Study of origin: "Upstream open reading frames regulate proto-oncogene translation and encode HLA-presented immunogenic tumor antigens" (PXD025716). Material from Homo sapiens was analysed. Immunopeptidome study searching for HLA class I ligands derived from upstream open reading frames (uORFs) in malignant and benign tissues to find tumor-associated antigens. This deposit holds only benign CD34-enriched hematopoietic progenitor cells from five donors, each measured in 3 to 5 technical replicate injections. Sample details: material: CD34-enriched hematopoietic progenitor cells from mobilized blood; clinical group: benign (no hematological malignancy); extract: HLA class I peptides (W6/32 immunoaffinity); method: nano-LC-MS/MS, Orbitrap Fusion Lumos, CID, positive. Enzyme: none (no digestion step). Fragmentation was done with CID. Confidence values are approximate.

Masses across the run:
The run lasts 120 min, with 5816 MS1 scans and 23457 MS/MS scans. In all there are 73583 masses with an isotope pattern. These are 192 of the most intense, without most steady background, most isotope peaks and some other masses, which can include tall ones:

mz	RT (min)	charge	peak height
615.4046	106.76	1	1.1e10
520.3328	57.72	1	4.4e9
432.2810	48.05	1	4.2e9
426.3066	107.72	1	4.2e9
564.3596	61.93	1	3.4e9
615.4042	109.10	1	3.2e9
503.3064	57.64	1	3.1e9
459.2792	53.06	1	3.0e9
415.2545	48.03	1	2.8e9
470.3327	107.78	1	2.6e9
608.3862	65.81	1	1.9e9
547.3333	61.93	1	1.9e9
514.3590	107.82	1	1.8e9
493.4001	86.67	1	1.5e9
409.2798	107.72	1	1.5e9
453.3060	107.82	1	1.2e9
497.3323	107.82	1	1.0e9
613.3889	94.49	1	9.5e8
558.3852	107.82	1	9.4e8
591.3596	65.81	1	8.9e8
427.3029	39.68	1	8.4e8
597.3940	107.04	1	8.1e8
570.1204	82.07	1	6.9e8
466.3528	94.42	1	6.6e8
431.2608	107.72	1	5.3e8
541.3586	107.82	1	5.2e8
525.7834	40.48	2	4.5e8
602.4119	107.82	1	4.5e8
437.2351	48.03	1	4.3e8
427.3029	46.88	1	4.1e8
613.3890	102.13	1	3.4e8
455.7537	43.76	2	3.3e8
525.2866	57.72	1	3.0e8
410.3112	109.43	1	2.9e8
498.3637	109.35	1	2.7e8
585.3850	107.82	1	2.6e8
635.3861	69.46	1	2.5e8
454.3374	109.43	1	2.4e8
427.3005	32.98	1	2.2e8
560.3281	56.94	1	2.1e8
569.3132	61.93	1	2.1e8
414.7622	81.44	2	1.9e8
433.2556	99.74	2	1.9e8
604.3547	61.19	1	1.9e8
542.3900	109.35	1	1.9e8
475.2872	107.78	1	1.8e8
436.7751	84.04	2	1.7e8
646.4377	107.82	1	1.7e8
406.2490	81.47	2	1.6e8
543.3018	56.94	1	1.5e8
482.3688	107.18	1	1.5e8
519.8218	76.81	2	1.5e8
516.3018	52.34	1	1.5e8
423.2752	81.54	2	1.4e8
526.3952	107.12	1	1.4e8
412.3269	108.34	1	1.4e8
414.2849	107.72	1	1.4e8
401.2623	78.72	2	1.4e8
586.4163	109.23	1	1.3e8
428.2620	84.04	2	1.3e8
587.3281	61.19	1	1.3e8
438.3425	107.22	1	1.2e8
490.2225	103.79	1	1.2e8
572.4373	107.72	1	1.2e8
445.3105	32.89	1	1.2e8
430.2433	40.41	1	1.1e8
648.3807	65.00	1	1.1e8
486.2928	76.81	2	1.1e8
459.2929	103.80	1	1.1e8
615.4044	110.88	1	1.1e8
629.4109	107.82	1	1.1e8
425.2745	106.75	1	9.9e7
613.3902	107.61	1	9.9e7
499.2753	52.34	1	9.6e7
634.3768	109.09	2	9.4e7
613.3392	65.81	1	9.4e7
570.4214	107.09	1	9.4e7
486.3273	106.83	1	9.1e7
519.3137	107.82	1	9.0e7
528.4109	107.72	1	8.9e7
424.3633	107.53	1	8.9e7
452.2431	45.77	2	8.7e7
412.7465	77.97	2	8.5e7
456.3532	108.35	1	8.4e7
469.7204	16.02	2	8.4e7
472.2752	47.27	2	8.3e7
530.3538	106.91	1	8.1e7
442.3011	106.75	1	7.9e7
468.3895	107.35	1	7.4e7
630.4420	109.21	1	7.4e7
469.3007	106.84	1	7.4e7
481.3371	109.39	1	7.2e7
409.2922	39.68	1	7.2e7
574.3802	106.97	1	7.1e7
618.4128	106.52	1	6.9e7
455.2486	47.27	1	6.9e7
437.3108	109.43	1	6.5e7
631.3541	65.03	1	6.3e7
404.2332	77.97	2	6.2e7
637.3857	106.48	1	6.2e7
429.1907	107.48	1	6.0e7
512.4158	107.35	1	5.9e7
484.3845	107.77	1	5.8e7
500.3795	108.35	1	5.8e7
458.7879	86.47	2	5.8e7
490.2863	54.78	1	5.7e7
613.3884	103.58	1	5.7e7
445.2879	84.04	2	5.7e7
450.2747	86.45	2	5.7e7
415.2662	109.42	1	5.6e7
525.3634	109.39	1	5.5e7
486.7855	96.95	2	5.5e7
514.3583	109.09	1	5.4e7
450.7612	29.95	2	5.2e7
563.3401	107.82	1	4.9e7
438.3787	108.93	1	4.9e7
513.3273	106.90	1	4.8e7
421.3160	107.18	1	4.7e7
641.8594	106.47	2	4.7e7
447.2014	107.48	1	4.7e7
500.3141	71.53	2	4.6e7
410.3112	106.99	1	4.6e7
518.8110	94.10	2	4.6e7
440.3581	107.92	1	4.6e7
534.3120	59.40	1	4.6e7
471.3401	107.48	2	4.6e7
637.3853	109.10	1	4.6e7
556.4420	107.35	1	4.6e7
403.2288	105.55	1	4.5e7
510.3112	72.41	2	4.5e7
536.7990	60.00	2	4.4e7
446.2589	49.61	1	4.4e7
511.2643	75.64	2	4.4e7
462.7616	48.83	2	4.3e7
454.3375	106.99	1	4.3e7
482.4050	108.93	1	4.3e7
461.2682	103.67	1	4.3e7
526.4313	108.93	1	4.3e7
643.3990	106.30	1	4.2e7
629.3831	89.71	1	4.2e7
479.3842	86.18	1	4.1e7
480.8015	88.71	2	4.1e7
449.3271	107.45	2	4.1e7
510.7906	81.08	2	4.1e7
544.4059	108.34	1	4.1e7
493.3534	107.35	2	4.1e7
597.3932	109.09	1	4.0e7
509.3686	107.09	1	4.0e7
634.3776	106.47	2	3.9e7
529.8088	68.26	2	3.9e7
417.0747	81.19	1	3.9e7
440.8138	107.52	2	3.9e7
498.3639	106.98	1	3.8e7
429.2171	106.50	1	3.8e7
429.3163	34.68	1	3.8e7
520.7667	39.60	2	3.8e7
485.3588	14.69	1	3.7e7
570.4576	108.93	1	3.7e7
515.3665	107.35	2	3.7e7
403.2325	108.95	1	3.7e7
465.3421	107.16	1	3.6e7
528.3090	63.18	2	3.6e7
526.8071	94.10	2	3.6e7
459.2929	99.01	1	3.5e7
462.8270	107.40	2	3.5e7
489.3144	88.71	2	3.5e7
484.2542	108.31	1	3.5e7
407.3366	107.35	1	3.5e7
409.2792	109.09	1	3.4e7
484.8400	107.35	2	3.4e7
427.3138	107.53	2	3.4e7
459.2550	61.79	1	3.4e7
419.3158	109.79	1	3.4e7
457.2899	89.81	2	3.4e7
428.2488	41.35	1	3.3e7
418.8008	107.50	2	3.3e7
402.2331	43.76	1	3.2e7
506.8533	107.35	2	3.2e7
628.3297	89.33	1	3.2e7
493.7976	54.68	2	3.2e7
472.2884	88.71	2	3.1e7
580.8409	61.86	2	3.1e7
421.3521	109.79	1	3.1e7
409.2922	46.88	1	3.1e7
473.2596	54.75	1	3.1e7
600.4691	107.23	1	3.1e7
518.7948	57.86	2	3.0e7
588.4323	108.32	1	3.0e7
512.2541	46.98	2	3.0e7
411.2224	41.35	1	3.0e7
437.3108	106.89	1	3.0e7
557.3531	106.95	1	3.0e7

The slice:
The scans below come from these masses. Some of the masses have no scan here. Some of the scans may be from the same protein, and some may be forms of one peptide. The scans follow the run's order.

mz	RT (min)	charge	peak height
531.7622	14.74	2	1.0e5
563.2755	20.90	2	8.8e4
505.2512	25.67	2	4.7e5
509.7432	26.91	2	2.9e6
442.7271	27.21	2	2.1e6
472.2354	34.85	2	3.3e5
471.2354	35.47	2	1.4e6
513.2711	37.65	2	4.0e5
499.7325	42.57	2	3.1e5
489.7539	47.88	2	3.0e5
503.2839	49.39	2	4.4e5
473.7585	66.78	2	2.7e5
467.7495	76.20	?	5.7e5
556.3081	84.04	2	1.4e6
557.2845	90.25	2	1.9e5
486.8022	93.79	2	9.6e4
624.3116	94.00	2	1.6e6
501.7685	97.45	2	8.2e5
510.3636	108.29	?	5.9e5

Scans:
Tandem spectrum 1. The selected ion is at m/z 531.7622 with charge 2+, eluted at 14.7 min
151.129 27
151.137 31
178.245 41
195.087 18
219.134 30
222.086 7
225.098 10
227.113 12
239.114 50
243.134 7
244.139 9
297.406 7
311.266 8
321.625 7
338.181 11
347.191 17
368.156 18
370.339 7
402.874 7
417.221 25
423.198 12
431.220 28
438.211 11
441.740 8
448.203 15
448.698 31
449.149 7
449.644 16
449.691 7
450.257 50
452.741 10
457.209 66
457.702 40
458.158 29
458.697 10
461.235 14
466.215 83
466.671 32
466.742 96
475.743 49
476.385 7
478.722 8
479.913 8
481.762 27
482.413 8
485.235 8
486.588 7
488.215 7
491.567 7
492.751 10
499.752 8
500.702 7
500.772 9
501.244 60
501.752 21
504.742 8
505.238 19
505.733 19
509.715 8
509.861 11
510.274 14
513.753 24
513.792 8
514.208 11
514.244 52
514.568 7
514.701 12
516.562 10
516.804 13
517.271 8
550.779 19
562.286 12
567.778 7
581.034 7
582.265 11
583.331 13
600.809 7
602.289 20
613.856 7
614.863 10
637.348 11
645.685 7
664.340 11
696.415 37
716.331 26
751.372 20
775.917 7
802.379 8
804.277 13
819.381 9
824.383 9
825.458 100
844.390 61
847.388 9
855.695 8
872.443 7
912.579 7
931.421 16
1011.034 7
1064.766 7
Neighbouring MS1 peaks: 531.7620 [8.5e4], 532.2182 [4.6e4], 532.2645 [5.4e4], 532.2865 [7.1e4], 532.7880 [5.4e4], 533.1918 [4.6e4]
Annotation: 219.134 y2, 227.113 b2-NH3, 244.139 b2, 347.191 y3, 457.209 b8-H2O++, 457.702 b8-NH3++, 461.235 y4, 466.215 b8++, 501.244 b4, 562.286 y5, 602.289 b5, 716.331 b6, 819.381 y7, 844.390 b7, 931.421 b8
Best hit: SREQTNQSL
Reliability: confident, 99%
Could also be: nothing close
Source protein: G patch domain-containing protein 4 (GPATCH4, Q5T3I0)

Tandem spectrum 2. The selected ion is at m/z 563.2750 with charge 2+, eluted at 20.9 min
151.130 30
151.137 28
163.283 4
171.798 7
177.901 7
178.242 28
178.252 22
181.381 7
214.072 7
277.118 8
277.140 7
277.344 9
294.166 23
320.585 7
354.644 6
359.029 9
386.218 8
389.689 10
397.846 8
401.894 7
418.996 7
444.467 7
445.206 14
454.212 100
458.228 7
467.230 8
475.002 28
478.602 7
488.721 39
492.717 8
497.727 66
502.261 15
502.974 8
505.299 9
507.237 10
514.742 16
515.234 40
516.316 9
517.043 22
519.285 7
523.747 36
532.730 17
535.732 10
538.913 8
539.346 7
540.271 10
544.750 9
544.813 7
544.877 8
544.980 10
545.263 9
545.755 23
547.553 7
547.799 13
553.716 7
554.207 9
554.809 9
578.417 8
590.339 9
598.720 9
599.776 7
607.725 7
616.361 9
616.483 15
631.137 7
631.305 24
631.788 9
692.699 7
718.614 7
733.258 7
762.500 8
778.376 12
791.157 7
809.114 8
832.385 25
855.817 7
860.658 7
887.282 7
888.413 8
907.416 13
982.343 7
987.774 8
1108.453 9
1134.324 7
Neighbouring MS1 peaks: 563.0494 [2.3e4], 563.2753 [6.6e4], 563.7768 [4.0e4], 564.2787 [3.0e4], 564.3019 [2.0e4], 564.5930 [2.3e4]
Annotation: 277.140 b2-NH3, 294.166 b2, 389.689 b6++, 445.206 b7-H2O++, 454.212 b7++, 488.721 b8-H2O++, 497.727 b8++, 502.261 b4, 631.305 b5, 778.376 b6, 832.385 y7, 907.416 b7
Best hit: HRHAEFESL
Reliability: confident, 99%
Could also be: nothing close
Source protein: Lipopolysaccharide-responsive and beige-like anchor protein (LRBA, P50851)

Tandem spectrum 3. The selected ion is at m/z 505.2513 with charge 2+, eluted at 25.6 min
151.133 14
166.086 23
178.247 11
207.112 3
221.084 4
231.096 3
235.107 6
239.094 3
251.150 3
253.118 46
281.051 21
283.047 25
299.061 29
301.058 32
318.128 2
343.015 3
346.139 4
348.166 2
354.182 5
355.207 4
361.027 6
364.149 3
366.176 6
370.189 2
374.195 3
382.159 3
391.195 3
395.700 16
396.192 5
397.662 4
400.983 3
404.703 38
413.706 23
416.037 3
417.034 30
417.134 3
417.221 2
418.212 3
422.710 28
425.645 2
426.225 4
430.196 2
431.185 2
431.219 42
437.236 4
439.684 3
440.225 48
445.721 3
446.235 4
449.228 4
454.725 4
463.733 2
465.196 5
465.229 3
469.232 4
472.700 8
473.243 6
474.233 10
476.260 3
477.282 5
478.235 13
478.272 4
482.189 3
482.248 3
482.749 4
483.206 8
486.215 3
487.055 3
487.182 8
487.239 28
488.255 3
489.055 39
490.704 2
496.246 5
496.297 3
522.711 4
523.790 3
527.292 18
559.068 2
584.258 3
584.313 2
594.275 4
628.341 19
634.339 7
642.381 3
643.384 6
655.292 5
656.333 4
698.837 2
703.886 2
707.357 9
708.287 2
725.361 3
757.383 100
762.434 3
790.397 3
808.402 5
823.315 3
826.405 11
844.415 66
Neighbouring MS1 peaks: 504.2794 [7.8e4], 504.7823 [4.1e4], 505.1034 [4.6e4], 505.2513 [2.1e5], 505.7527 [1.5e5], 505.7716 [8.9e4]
Annotation: 166.086 y1, 235.107 y2-H2O, 253.118 y2, 318.128 internal TES, 355.207 b3, 364.149 y3-H2O, 370.189 b7-H2O++, 382.159 y3, 413.706 b8-H2O++, 422.710 b8++, 445.721 y8-H2O++, 454.725 y8++, 465.196 y4-H2O, 483.206 y4, 496.246 parent-H2O++, 527.292 b5, 584.258 y5, 628.341 b6, 655.292 y6, 656.333 internal PRATTE, 757.383 b7, 826.405 b8-H2O, 844.415 b8
Best hit: TPRATTESF
Reliability: confident, 99%
Could also be: nothing close
Source protein: Nuclear receptor corepressor 1 (NCOR1, O75376)

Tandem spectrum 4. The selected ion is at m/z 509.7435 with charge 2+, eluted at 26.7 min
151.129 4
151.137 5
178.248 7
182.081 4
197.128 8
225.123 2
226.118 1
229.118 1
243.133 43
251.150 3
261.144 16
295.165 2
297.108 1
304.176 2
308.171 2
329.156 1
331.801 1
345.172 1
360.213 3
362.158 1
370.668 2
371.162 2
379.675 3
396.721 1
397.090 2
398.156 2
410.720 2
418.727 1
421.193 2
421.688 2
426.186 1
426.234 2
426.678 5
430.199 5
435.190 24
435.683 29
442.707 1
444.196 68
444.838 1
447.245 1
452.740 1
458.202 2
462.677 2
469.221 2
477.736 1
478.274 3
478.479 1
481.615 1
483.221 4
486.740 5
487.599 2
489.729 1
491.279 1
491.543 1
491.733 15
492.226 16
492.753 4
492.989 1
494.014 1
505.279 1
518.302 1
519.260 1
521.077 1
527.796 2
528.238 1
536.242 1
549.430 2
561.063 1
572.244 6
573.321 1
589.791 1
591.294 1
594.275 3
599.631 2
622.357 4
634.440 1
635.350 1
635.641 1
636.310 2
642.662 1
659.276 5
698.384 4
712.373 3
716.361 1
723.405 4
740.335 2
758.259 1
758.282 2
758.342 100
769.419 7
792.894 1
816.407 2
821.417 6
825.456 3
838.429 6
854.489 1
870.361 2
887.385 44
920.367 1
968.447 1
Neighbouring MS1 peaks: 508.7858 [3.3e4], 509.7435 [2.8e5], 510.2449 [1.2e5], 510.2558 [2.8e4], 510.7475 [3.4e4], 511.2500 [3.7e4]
Annotation: 229.118 internal VE, 243.133 y2-H2O, 261.144 y2, 329.156 b3, 360.213 y3, 370.668 b7-H2O++, 371.162 b7-NH3++, 379.675 b7++, 435.190 b8-H2O++, 435.683 b8-NH3++, 444.196 b8++, 447.245 y4, 458.202 b4, 572.244 b5, 659.276 b6, 740.335 b7-H2O, 758.342 b7, 870.361 b8-NH3, 887.385 b8
Best hit: GRDENSVEL
Reliability: confident, 99%
Could also be: nothing close
Source protein: Neutral alpha-glucosidase AB (GANAB, Q14697)

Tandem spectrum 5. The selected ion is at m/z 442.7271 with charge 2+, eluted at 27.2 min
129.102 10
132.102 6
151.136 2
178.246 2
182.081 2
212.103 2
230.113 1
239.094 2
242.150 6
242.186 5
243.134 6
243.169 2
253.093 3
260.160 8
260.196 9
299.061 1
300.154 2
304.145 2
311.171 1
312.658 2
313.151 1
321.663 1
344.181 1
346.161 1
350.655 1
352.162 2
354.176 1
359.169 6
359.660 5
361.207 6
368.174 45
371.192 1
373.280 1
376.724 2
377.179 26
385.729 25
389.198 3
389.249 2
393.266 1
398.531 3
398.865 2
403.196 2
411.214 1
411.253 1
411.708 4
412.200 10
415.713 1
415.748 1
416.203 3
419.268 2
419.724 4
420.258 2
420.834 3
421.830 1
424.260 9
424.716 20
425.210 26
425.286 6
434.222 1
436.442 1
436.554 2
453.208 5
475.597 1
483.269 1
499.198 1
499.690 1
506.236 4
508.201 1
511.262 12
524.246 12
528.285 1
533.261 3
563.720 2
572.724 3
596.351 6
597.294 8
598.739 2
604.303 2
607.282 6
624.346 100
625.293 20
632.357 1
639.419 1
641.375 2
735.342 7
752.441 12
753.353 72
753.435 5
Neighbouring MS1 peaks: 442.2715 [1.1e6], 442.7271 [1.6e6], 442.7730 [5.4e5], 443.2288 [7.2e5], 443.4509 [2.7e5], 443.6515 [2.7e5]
Annotation: 132.102 y1, 242.150 y2-H2O, 243.134 y2-NH3, 253.093 b2, 260.160 y2, 304.145 b6-H2O++, 313.151 b6++, 344.181 y3-NH3, 352.162 b3, 361.207 y3, 368.174 b7-H2O++, 377.179 b7++, 453.208 b4, 506.236 b5-H2O, 524.246 b5, 607.282 b6-H2O, 625.293 b6, 632.357 y6, 735.342 b7-H2O, 753.353 b7
Best hit: DHVTATQL
Reliability: confident, 99%
Could also be: nothing close
Source protein: Lipopolysaccharide-responsive and beige-like anchor protein (LRBA, P50851)

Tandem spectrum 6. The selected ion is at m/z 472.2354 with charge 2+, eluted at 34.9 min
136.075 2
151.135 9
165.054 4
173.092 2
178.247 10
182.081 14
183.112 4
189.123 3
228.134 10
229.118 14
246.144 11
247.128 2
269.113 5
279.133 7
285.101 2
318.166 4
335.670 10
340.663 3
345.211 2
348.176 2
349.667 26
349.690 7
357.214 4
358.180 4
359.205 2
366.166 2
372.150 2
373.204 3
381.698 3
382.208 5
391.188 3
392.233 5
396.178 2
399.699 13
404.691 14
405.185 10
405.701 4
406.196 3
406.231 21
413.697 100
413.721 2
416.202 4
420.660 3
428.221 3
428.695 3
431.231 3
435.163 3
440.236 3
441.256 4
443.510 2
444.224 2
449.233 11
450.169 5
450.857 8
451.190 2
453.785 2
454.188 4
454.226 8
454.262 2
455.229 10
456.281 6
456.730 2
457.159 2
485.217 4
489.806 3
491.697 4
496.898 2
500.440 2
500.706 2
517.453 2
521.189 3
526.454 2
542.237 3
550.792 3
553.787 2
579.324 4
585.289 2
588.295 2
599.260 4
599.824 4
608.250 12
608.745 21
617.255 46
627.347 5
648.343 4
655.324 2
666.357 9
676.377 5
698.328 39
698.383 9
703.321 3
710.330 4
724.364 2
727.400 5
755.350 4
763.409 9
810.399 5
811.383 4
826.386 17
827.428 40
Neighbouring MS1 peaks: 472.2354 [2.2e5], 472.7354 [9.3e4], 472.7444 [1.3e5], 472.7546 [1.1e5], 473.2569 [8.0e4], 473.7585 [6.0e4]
Annotation: 228.134 y2-H2O, 229.118 y2-NH3, 246.144 y2, 285.101 b2, 340.663 b7-H2O++, 345.211 y3, 349.667 b7++, 404.691 b8-H2O++, 405.185 b8-NH3++, 413.697 b8++, 440.236 parent-CH4SO++, 485.217 b4, 542.237 b5, 599.260 b6, 698.328 b7, 826.386 b8
Best hit: M[Oxidation]HSIGGVQV
Reliability: confident, 99%
Could also be: nothing close
Source protein: Lipopolysaccharide-responsive and beige-like anchor protein (LRBA, P50851)
Further peaks fit a co-eluting peptide: KLDVGNAEV, charge 2, m/z 472.75; its peaks: 247.128 y2, 318.166 y3, 357.214 b3, 456.281 b4, 588.295 y6, 627.347 b6, 698.383 b7, 703.321 y7, 827.428 b8

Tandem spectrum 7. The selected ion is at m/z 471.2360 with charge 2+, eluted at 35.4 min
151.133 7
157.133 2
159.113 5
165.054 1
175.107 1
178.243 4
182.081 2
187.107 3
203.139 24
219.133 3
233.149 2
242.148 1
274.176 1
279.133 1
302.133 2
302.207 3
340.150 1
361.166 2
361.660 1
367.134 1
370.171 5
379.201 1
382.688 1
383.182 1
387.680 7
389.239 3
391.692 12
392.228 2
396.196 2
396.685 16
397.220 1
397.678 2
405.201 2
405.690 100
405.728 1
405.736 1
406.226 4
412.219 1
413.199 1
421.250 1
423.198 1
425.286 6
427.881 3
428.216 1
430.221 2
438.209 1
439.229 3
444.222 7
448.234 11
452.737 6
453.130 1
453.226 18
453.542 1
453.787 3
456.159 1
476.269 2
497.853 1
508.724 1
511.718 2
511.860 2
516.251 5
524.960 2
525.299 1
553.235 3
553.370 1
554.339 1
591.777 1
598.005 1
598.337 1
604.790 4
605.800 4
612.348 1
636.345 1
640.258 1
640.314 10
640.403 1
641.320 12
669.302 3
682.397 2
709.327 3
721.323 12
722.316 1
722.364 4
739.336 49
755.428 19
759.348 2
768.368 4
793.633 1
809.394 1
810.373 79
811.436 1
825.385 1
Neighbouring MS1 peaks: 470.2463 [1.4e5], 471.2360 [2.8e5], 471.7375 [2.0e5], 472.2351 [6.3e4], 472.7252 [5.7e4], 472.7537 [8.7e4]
Annotation: 159.113 internal VS-CO, 187.107 internal VS, 203.139 y2, 302.207 y3, 361.166 b7-H2O++, 361.660 b7-NH3++, 367.134 b3, 370.171 b7++, 389.239 y4, 396.685 b8-H2O++, 405.690 b8++, 438.209 internal HNVS, 476.269 y5, 553.235 b5, 721.323 b7-H2O, 722.316 b7-NH3, 739.336 b7, 810.373 b8
Best hit: DHNVSSVAI
Reliability: confident, 99%
Could also be: nothing close
Source protein: Platelet-activating factor acetylhydrolase IB subunit beta (PAFAH1B1, P43034)

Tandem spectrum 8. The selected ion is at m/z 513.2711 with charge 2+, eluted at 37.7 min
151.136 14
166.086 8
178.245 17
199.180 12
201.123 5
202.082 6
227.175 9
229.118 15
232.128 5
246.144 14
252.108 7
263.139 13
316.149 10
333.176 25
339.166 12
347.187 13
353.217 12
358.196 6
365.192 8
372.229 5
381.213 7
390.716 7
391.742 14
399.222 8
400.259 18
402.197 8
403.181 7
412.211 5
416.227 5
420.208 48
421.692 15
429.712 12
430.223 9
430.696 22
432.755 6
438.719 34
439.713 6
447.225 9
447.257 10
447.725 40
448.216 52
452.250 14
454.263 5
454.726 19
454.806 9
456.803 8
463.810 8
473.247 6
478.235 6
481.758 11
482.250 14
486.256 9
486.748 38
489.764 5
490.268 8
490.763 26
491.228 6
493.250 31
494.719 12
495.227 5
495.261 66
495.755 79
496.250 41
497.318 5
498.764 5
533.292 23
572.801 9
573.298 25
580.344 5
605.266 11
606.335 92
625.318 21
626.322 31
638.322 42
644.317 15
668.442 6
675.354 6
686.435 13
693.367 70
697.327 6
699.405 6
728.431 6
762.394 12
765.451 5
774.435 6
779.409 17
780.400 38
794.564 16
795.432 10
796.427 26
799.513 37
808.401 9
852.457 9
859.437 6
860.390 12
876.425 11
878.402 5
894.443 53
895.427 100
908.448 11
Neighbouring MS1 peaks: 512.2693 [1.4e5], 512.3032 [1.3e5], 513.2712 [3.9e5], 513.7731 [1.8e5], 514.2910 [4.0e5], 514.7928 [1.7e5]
Annotation: 229.118 y2-NH3, 246.144 y2, 252.108 b2, 316.149 y3-NH3, 333.176 y3, 347.187 b6++, 365.192 b3, 402.197 y4-H2O, 403.181 y4-NH3, 420.208 y4, 438.719 b8-H2O++, 447.725 b8++, 493.250 b4, 533.292 y5, 606.335 b5, 644.317 y6-NH3, 675.354 b6-H2O, 693.367 b6, 762.394 b7-H2O, 774.435 y7, 780.400 b7, 876.425 b8-H2O, 894.443 b8
Best hit: NHIQLSSNL
Reliability: confident, 99%
Could also be: nothing close
Source protein: Eukaryotic translation initiation factor 4E (EIF4E, P06730)

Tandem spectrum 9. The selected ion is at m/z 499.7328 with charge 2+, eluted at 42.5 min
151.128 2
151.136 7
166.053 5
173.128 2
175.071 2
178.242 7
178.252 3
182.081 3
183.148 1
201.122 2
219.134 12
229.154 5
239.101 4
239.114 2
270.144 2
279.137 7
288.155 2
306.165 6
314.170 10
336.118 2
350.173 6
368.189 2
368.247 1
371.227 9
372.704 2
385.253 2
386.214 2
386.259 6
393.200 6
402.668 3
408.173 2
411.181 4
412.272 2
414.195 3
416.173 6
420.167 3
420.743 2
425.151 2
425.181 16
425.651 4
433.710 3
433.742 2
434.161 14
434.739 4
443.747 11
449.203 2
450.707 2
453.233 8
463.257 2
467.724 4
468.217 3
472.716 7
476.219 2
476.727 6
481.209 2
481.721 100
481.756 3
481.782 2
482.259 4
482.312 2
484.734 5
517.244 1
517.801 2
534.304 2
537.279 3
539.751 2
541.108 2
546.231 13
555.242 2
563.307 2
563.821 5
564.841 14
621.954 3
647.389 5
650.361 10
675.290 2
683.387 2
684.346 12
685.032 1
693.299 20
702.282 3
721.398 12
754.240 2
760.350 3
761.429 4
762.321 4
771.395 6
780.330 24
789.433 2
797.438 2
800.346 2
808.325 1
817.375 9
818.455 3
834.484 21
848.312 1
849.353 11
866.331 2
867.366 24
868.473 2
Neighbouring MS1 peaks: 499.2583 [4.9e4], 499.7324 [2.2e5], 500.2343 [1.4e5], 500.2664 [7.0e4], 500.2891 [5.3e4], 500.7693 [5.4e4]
Annotation: 201.122 y2-H2O, 219.134 y2, 239.114 b2, 288.155 y3-H2O, 306.165 y3, 425.181 b8-H2O++, 449.203 y8++, 453.233 y4, 546.231 b5, 675.290 b6-H2O, 693.299 b6, 760.350 y7, 762.321 b7-H2O, 780.330 b7, 849.353 b8-H2O, 867.366 b8
Best hit: THSGYFSSL
Reliability: confident, 99%
Could also be: nothing close
Source protein: Insulin-like growth factor 2 mRNA-binding protein 2 (IGF2BP2, Q9Y6M1)
Further peaks fit a co-eluting peptide: THAVQIALM[Oxidation], charge 2, m/z 500.27; its peaks: 166.053 y1, 279.137 y2, 350.173 y3, 463.257 y4, 537.279 b5, 650.361 b6, 721.398 b7, 834.484 b8

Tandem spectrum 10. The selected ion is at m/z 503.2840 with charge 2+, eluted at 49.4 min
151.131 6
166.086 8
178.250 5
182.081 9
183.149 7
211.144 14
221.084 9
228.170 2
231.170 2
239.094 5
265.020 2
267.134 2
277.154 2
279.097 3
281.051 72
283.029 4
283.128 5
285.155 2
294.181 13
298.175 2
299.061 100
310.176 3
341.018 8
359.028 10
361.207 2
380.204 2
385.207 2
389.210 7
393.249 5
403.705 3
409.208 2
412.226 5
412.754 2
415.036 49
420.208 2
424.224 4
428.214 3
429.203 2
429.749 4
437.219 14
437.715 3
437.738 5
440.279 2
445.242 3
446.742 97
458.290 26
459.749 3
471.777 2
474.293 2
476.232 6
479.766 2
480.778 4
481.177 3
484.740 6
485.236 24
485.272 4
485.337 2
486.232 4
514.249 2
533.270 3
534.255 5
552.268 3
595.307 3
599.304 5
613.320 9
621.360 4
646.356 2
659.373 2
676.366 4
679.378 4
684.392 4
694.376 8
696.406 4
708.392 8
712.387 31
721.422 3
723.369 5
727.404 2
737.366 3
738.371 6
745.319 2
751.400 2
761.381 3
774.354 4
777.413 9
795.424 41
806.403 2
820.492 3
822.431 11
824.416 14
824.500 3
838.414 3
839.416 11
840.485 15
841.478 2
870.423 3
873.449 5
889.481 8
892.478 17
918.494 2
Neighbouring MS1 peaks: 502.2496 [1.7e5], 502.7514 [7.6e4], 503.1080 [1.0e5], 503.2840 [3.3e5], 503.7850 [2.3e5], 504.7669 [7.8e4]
Annotation: 166.086 y1, 183.149 a2, 211.144 b2, 277.154 y2-NH3, 294.181 y2, 298.175 b3, 385.207 b4, 389.210 y7-H2O++, 393.249 y3, 437.738 y8-H2O++, 446.742 y8++, 514.249 b5, 595.307 b6-H2O, 599.304 internal PSSEVV, 613.320 b6, 621.360 y5, 684.392 a7, 694.376 b7-H2O, 708.392 y6, 712.387 b7, 777.413 y7-H2O, 795.424 y7, 840.485 b8, 892.478 y8
Best hit: LPSSEVVKF
Reliability: confident, 99%
Could also be: nothing close
Source protein: TRAF-interacting protein with FHA domain-containing protein A (TIFA, Q96CG3)
Further peaks fit a co-eluting peptide: NAVNLAIKY, charge 2, m/z 503.29; its peaks: 182.081 y1, 285.155 b3, 310.176 y2, 696.406 b7, 721.422 y6, 820.492 y7, 824.500 b8

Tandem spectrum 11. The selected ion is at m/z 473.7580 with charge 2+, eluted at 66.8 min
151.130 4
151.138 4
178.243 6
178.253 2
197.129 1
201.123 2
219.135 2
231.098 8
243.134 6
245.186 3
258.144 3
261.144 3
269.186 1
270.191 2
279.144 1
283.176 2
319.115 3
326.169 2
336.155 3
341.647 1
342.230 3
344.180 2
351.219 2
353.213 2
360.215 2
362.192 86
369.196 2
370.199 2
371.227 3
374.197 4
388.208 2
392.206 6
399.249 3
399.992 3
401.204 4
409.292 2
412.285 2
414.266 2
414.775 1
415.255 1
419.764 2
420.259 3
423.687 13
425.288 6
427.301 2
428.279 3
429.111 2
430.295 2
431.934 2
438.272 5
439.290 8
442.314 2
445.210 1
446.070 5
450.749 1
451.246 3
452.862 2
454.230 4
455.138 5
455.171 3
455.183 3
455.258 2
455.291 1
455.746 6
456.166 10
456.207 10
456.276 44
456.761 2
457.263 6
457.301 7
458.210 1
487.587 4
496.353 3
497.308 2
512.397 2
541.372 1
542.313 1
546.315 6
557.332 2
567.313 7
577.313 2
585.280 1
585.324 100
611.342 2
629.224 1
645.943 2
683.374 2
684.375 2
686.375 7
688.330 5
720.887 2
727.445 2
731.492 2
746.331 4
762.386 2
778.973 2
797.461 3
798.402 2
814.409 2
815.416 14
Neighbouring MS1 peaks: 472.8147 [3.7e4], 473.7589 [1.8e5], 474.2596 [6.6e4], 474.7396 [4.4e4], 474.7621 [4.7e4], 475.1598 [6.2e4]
Annotation: 201.123 internal LS, 231.098 internal TE, 243.134 y2-H2O, 261.144 y2, 344.180 y3-H2O, 362.192 y3, 401.204 b4, 454.230 b5-H2O, 457.263 y4-H2O, 546.315 y5, 557.332 a6, 567.313 b6-H2O, 585.324 b6, 686.375 b7, 762.386 y7, 815.416 b8
Best hit: ALSEALTEL
Reliability: fairly confident, 95%
Could also be: nothing close
Source protein: Serine hydroxymethyltransferase, cytosolic (SHMT1, P34896)

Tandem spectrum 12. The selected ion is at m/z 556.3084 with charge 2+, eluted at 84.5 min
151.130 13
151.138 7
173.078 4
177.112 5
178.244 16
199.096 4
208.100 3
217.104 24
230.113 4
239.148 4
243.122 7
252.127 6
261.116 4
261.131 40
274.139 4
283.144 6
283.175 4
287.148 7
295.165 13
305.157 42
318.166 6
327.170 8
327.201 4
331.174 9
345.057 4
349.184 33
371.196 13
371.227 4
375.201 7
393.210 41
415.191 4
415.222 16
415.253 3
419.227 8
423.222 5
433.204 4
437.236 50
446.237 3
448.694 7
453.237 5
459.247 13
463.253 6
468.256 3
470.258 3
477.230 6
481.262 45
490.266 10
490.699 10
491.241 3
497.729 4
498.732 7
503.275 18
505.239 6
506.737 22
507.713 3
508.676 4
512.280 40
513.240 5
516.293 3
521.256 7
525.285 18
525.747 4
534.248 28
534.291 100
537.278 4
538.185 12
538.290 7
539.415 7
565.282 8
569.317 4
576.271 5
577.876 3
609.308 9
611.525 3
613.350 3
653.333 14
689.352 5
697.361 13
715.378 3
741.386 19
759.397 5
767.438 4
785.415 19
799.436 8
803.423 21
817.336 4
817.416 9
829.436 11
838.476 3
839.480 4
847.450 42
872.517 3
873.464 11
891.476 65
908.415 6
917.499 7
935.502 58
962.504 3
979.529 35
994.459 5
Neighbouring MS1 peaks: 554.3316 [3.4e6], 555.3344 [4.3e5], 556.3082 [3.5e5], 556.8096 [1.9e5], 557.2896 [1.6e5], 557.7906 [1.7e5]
Annotation: none made
Best hit: no confident match

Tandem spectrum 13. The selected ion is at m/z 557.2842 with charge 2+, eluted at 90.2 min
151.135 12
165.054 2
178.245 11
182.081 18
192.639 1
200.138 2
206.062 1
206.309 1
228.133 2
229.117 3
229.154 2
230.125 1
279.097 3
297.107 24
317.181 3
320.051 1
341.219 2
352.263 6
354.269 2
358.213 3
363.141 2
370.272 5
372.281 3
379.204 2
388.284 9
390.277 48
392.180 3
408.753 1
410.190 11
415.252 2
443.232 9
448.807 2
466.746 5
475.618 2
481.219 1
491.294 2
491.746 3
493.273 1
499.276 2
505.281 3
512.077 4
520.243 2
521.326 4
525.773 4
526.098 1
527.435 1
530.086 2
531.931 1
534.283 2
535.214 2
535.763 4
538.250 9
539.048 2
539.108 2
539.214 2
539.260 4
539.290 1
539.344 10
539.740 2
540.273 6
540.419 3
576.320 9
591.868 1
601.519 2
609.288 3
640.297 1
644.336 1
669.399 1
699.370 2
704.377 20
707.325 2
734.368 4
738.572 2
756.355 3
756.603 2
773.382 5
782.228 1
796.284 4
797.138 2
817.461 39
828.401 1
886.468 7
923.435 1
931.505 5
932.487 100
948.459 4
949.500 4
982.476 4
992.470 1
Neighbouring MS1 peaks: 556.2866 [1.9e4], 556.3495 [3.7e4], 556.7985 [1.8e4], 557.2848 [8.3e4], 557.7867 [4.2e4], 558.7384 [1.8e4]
Annotation: 182.081 y1, 229.117 internal LD, 279.097 y2-H2O, 297.107 y2, 358.213 b3, 392.180 y3-H2O, 410.190 y3, 505.281 b4, 520.243 y4-H2O, 538.250 y4, 576.320 b5, 609.288 y5, 704.377 b6, 756.355 y6, 817.461 b7, 932.487 b8
Best hit: FPLFAQLDY
Reliability: confident, 99%
Could also be: nothing close
Source protein: Lipopolysaccharide-responsive and beige-like anchor protein (LRBA, P50851)
Further peaks fit a co-eluting peptide: NLLEEVFHL, charge 2, m/z 557.30; its peaks: 228.133 b2, 341.219 b3, 644.336 y5, 773.382 y6, 886.468 y7

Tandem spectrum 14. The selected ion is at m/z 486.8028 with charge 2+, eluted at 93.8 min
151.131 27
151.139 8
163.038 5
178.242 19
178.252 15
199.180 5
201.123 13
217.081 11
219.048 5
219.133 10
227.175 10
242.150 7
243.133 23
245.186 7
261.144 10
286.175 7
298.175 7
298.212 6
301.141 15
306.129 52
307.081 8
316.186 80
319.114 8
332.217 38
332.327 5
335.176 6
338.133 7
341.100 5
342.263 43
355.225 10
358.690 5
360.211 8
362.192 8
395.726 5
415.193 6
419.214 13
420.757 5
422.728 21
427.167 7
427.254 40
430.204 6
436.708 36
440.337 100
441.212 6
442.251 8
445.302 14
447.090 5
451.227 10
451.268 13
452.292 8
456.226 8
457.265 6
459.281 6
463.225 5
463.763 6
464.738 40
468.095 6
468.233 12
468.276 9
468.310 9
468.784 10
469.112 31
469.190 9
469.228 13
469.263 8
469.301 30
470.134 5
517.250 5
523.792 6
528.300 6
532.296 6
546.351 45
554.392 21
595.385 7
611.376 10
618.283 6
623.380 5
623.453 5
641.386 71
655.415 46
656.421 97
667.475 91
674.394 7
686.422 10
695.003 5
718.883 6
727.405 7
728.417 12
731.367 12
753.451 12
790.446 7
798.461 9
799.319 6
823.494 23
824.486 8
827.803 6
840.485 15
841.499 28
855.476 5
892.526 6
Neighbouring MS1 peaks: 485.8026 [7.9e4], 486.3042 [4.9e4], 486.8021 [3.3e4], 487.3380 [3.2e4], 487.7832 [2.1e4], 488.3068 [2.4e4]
Annotation: 227.175 y2-H2O, 245.186 y2, 298.212 b3, 332.217 y3, 427.254 b4, 445.302 y4, 528.300 b5, 546.351 y5, 623.380 b6-H2O, 641.386 b6, 728.417 b7, 823.494 b8-H2O, 841.499 b8
Best hit: ALLETLSLL
Reliability: confident, 98%
Could also be: nothing close
Source protein: Stalled ribosome sensor GCN1 (GCN1, Q92616)

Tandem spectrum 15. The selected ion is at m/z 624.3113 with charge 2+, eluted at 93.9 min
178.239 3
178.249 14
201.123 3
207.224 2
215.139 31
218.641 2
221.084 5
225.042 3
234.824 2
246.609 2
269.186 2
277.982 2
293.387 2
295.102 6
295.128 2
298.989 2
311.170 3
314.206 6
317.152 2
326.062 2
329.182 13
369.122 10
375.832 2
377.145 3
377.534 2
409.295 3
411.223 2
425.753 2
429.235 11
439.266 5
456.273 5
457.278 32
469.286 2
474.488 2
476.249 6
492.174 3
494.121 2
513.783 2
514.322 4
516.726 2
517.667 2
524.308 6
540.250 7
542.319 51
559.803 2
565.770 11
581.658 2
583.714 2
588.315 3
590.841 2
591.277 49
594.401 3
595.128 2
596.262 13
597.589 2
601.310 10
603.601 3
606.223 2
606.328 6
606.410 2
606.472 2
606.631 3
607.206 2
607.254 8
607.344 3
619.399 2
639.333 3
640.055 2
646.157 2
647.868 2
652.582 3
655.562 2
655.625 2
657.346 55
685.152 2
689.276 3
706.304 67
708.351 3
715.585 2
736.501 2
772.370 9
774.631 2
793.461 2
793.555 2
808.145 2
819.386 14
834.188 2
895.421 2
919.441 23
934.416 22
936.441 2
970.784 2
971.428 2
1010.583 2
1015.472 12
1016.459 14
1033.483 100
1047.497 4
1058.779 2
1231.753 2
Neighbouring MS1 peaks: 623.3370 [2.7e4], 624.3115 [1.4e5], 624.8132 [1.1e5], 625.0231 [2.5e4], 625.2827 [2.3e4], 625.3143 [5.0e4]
Annotation: 201.123 b2, 215.139 y2, 311.170 y3-H2O, 314.206 b3, 329.182 y3, 377.145 internal DFN, 411.223 b4-H2O, 429.235 b4, 476.249 y4, 492.174 internal DDFN, 514.322 a5, 524.308 b5-H2O, 542.319 b5, 591.277 y5, 639.333 b6-H2O, 657.346 b6, 689.276 y6-NH3, 706.304 y6, 772.370 b7, 819.386 y7, 919.441 b8, 934.416 y8, 1015.472 b9-H2O, 1016.459 b9-NH3, 1033.483 b9, 1047.497 y9
Best hit: SLLDLDDFNPV
Reliability: confident, 99%
Could also be: nothing close
Source protein: AP-3 complex subunit beta-1 (AP3B1, O00203)

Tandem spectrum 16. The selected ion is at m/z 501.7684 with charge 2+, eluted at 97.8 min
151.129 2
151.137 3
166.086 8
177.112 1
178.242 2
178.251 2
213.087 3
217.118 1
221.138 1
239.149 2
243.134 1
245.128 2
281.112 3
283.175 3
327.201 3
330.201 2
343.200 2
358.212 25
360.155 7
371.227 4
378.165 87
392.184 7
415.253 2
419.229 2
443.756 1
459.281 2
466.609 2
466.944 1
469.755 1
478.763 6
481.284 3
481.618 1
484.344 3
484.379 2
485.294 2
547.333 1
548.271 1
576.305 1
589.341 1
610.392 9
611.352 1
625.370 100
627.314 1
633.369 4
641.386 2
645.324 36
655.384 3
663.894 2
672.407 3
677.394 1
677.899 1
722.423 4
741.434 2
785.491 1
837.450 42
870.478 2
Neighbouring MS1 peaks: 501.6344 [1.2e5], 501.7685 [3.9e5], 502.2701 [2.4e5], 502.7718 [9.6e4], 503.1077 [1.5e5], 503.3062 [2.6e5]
Annotation: 166.086 y1, 213.087 internal PD, 245.128 b2, 281.112 y2, 358.212 b3, 360.155 y3-H2O, 378.165 y3, 548.271 y5, 625.370 b6, 627.314 y6-H2O, 645.324 y6, 722.423 b7, 837.450 b8
Best hit: FPLPGLPDF
Reliability: confident, 99%
Could also be: nothing close
Source protein: Serine hydroxymethyltransferase, cytosolic (SHMT1, P34896)

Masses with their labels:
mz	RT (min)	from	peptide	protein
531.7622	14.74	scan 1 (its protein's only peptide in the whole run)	SREQTNQSL	GPATCH4 (rests on one peptide)
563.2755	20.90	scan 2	HRHAEFESL	LRBA
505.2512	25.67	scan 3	TPRATTESF	NCOR1
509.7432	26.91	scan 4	GRDENSVEL	GANAB
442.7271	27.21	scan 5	DHVTATQL	LRBA
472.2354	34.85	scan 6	M[Oxidation]HSIGGVQV	LRBA
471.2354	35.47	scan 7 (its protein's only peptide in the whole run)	DHNVSSVAI	PAFAH1B1 (rests on one peptide)
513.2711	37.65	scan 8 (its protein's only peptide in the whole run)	NHIQLSSNL	EIF4E (rests on one peptide)
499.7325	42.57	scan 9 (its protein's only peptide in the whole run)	THSGYFSSL	IGF2BP2 (rests on one peptide)
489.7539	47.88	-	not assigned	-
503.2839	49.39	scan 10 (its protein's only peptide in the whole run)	LPSSEVVKF	TIFA (rests on one peptide)
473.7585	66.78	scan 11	ALSEALTEL	SHMT1
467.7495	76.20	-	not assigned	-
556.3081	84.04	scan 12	not assigned	-
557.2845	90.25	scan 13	FPLFAQLDY	LRBA
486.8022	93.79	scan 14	ALLETLSLL	GCN1
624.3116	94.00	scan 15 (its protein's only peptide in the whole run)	SLLDLDDFNPV	AP3B1 (rests on one peptide)
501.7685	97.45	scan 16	FPLPGLPDF	SHMT1
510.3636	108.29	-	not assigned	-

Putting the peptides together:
- Scans 2, 5, 6 and 13: 4 peptides of Lipopolysaccharide-responsive and beige-like anchor protein (LRBA, P50851). These scans cover residues 467-475, 477-485, 1912-1920 and 1946-1953 of its 2863 residues.
- Scans 11 and 16: 2 peptides of Serine hydroxymethyltransferase, cytosolic (SHMT1, P34896). These scans cover residues 337-345 and 475-483 of its 483 residues.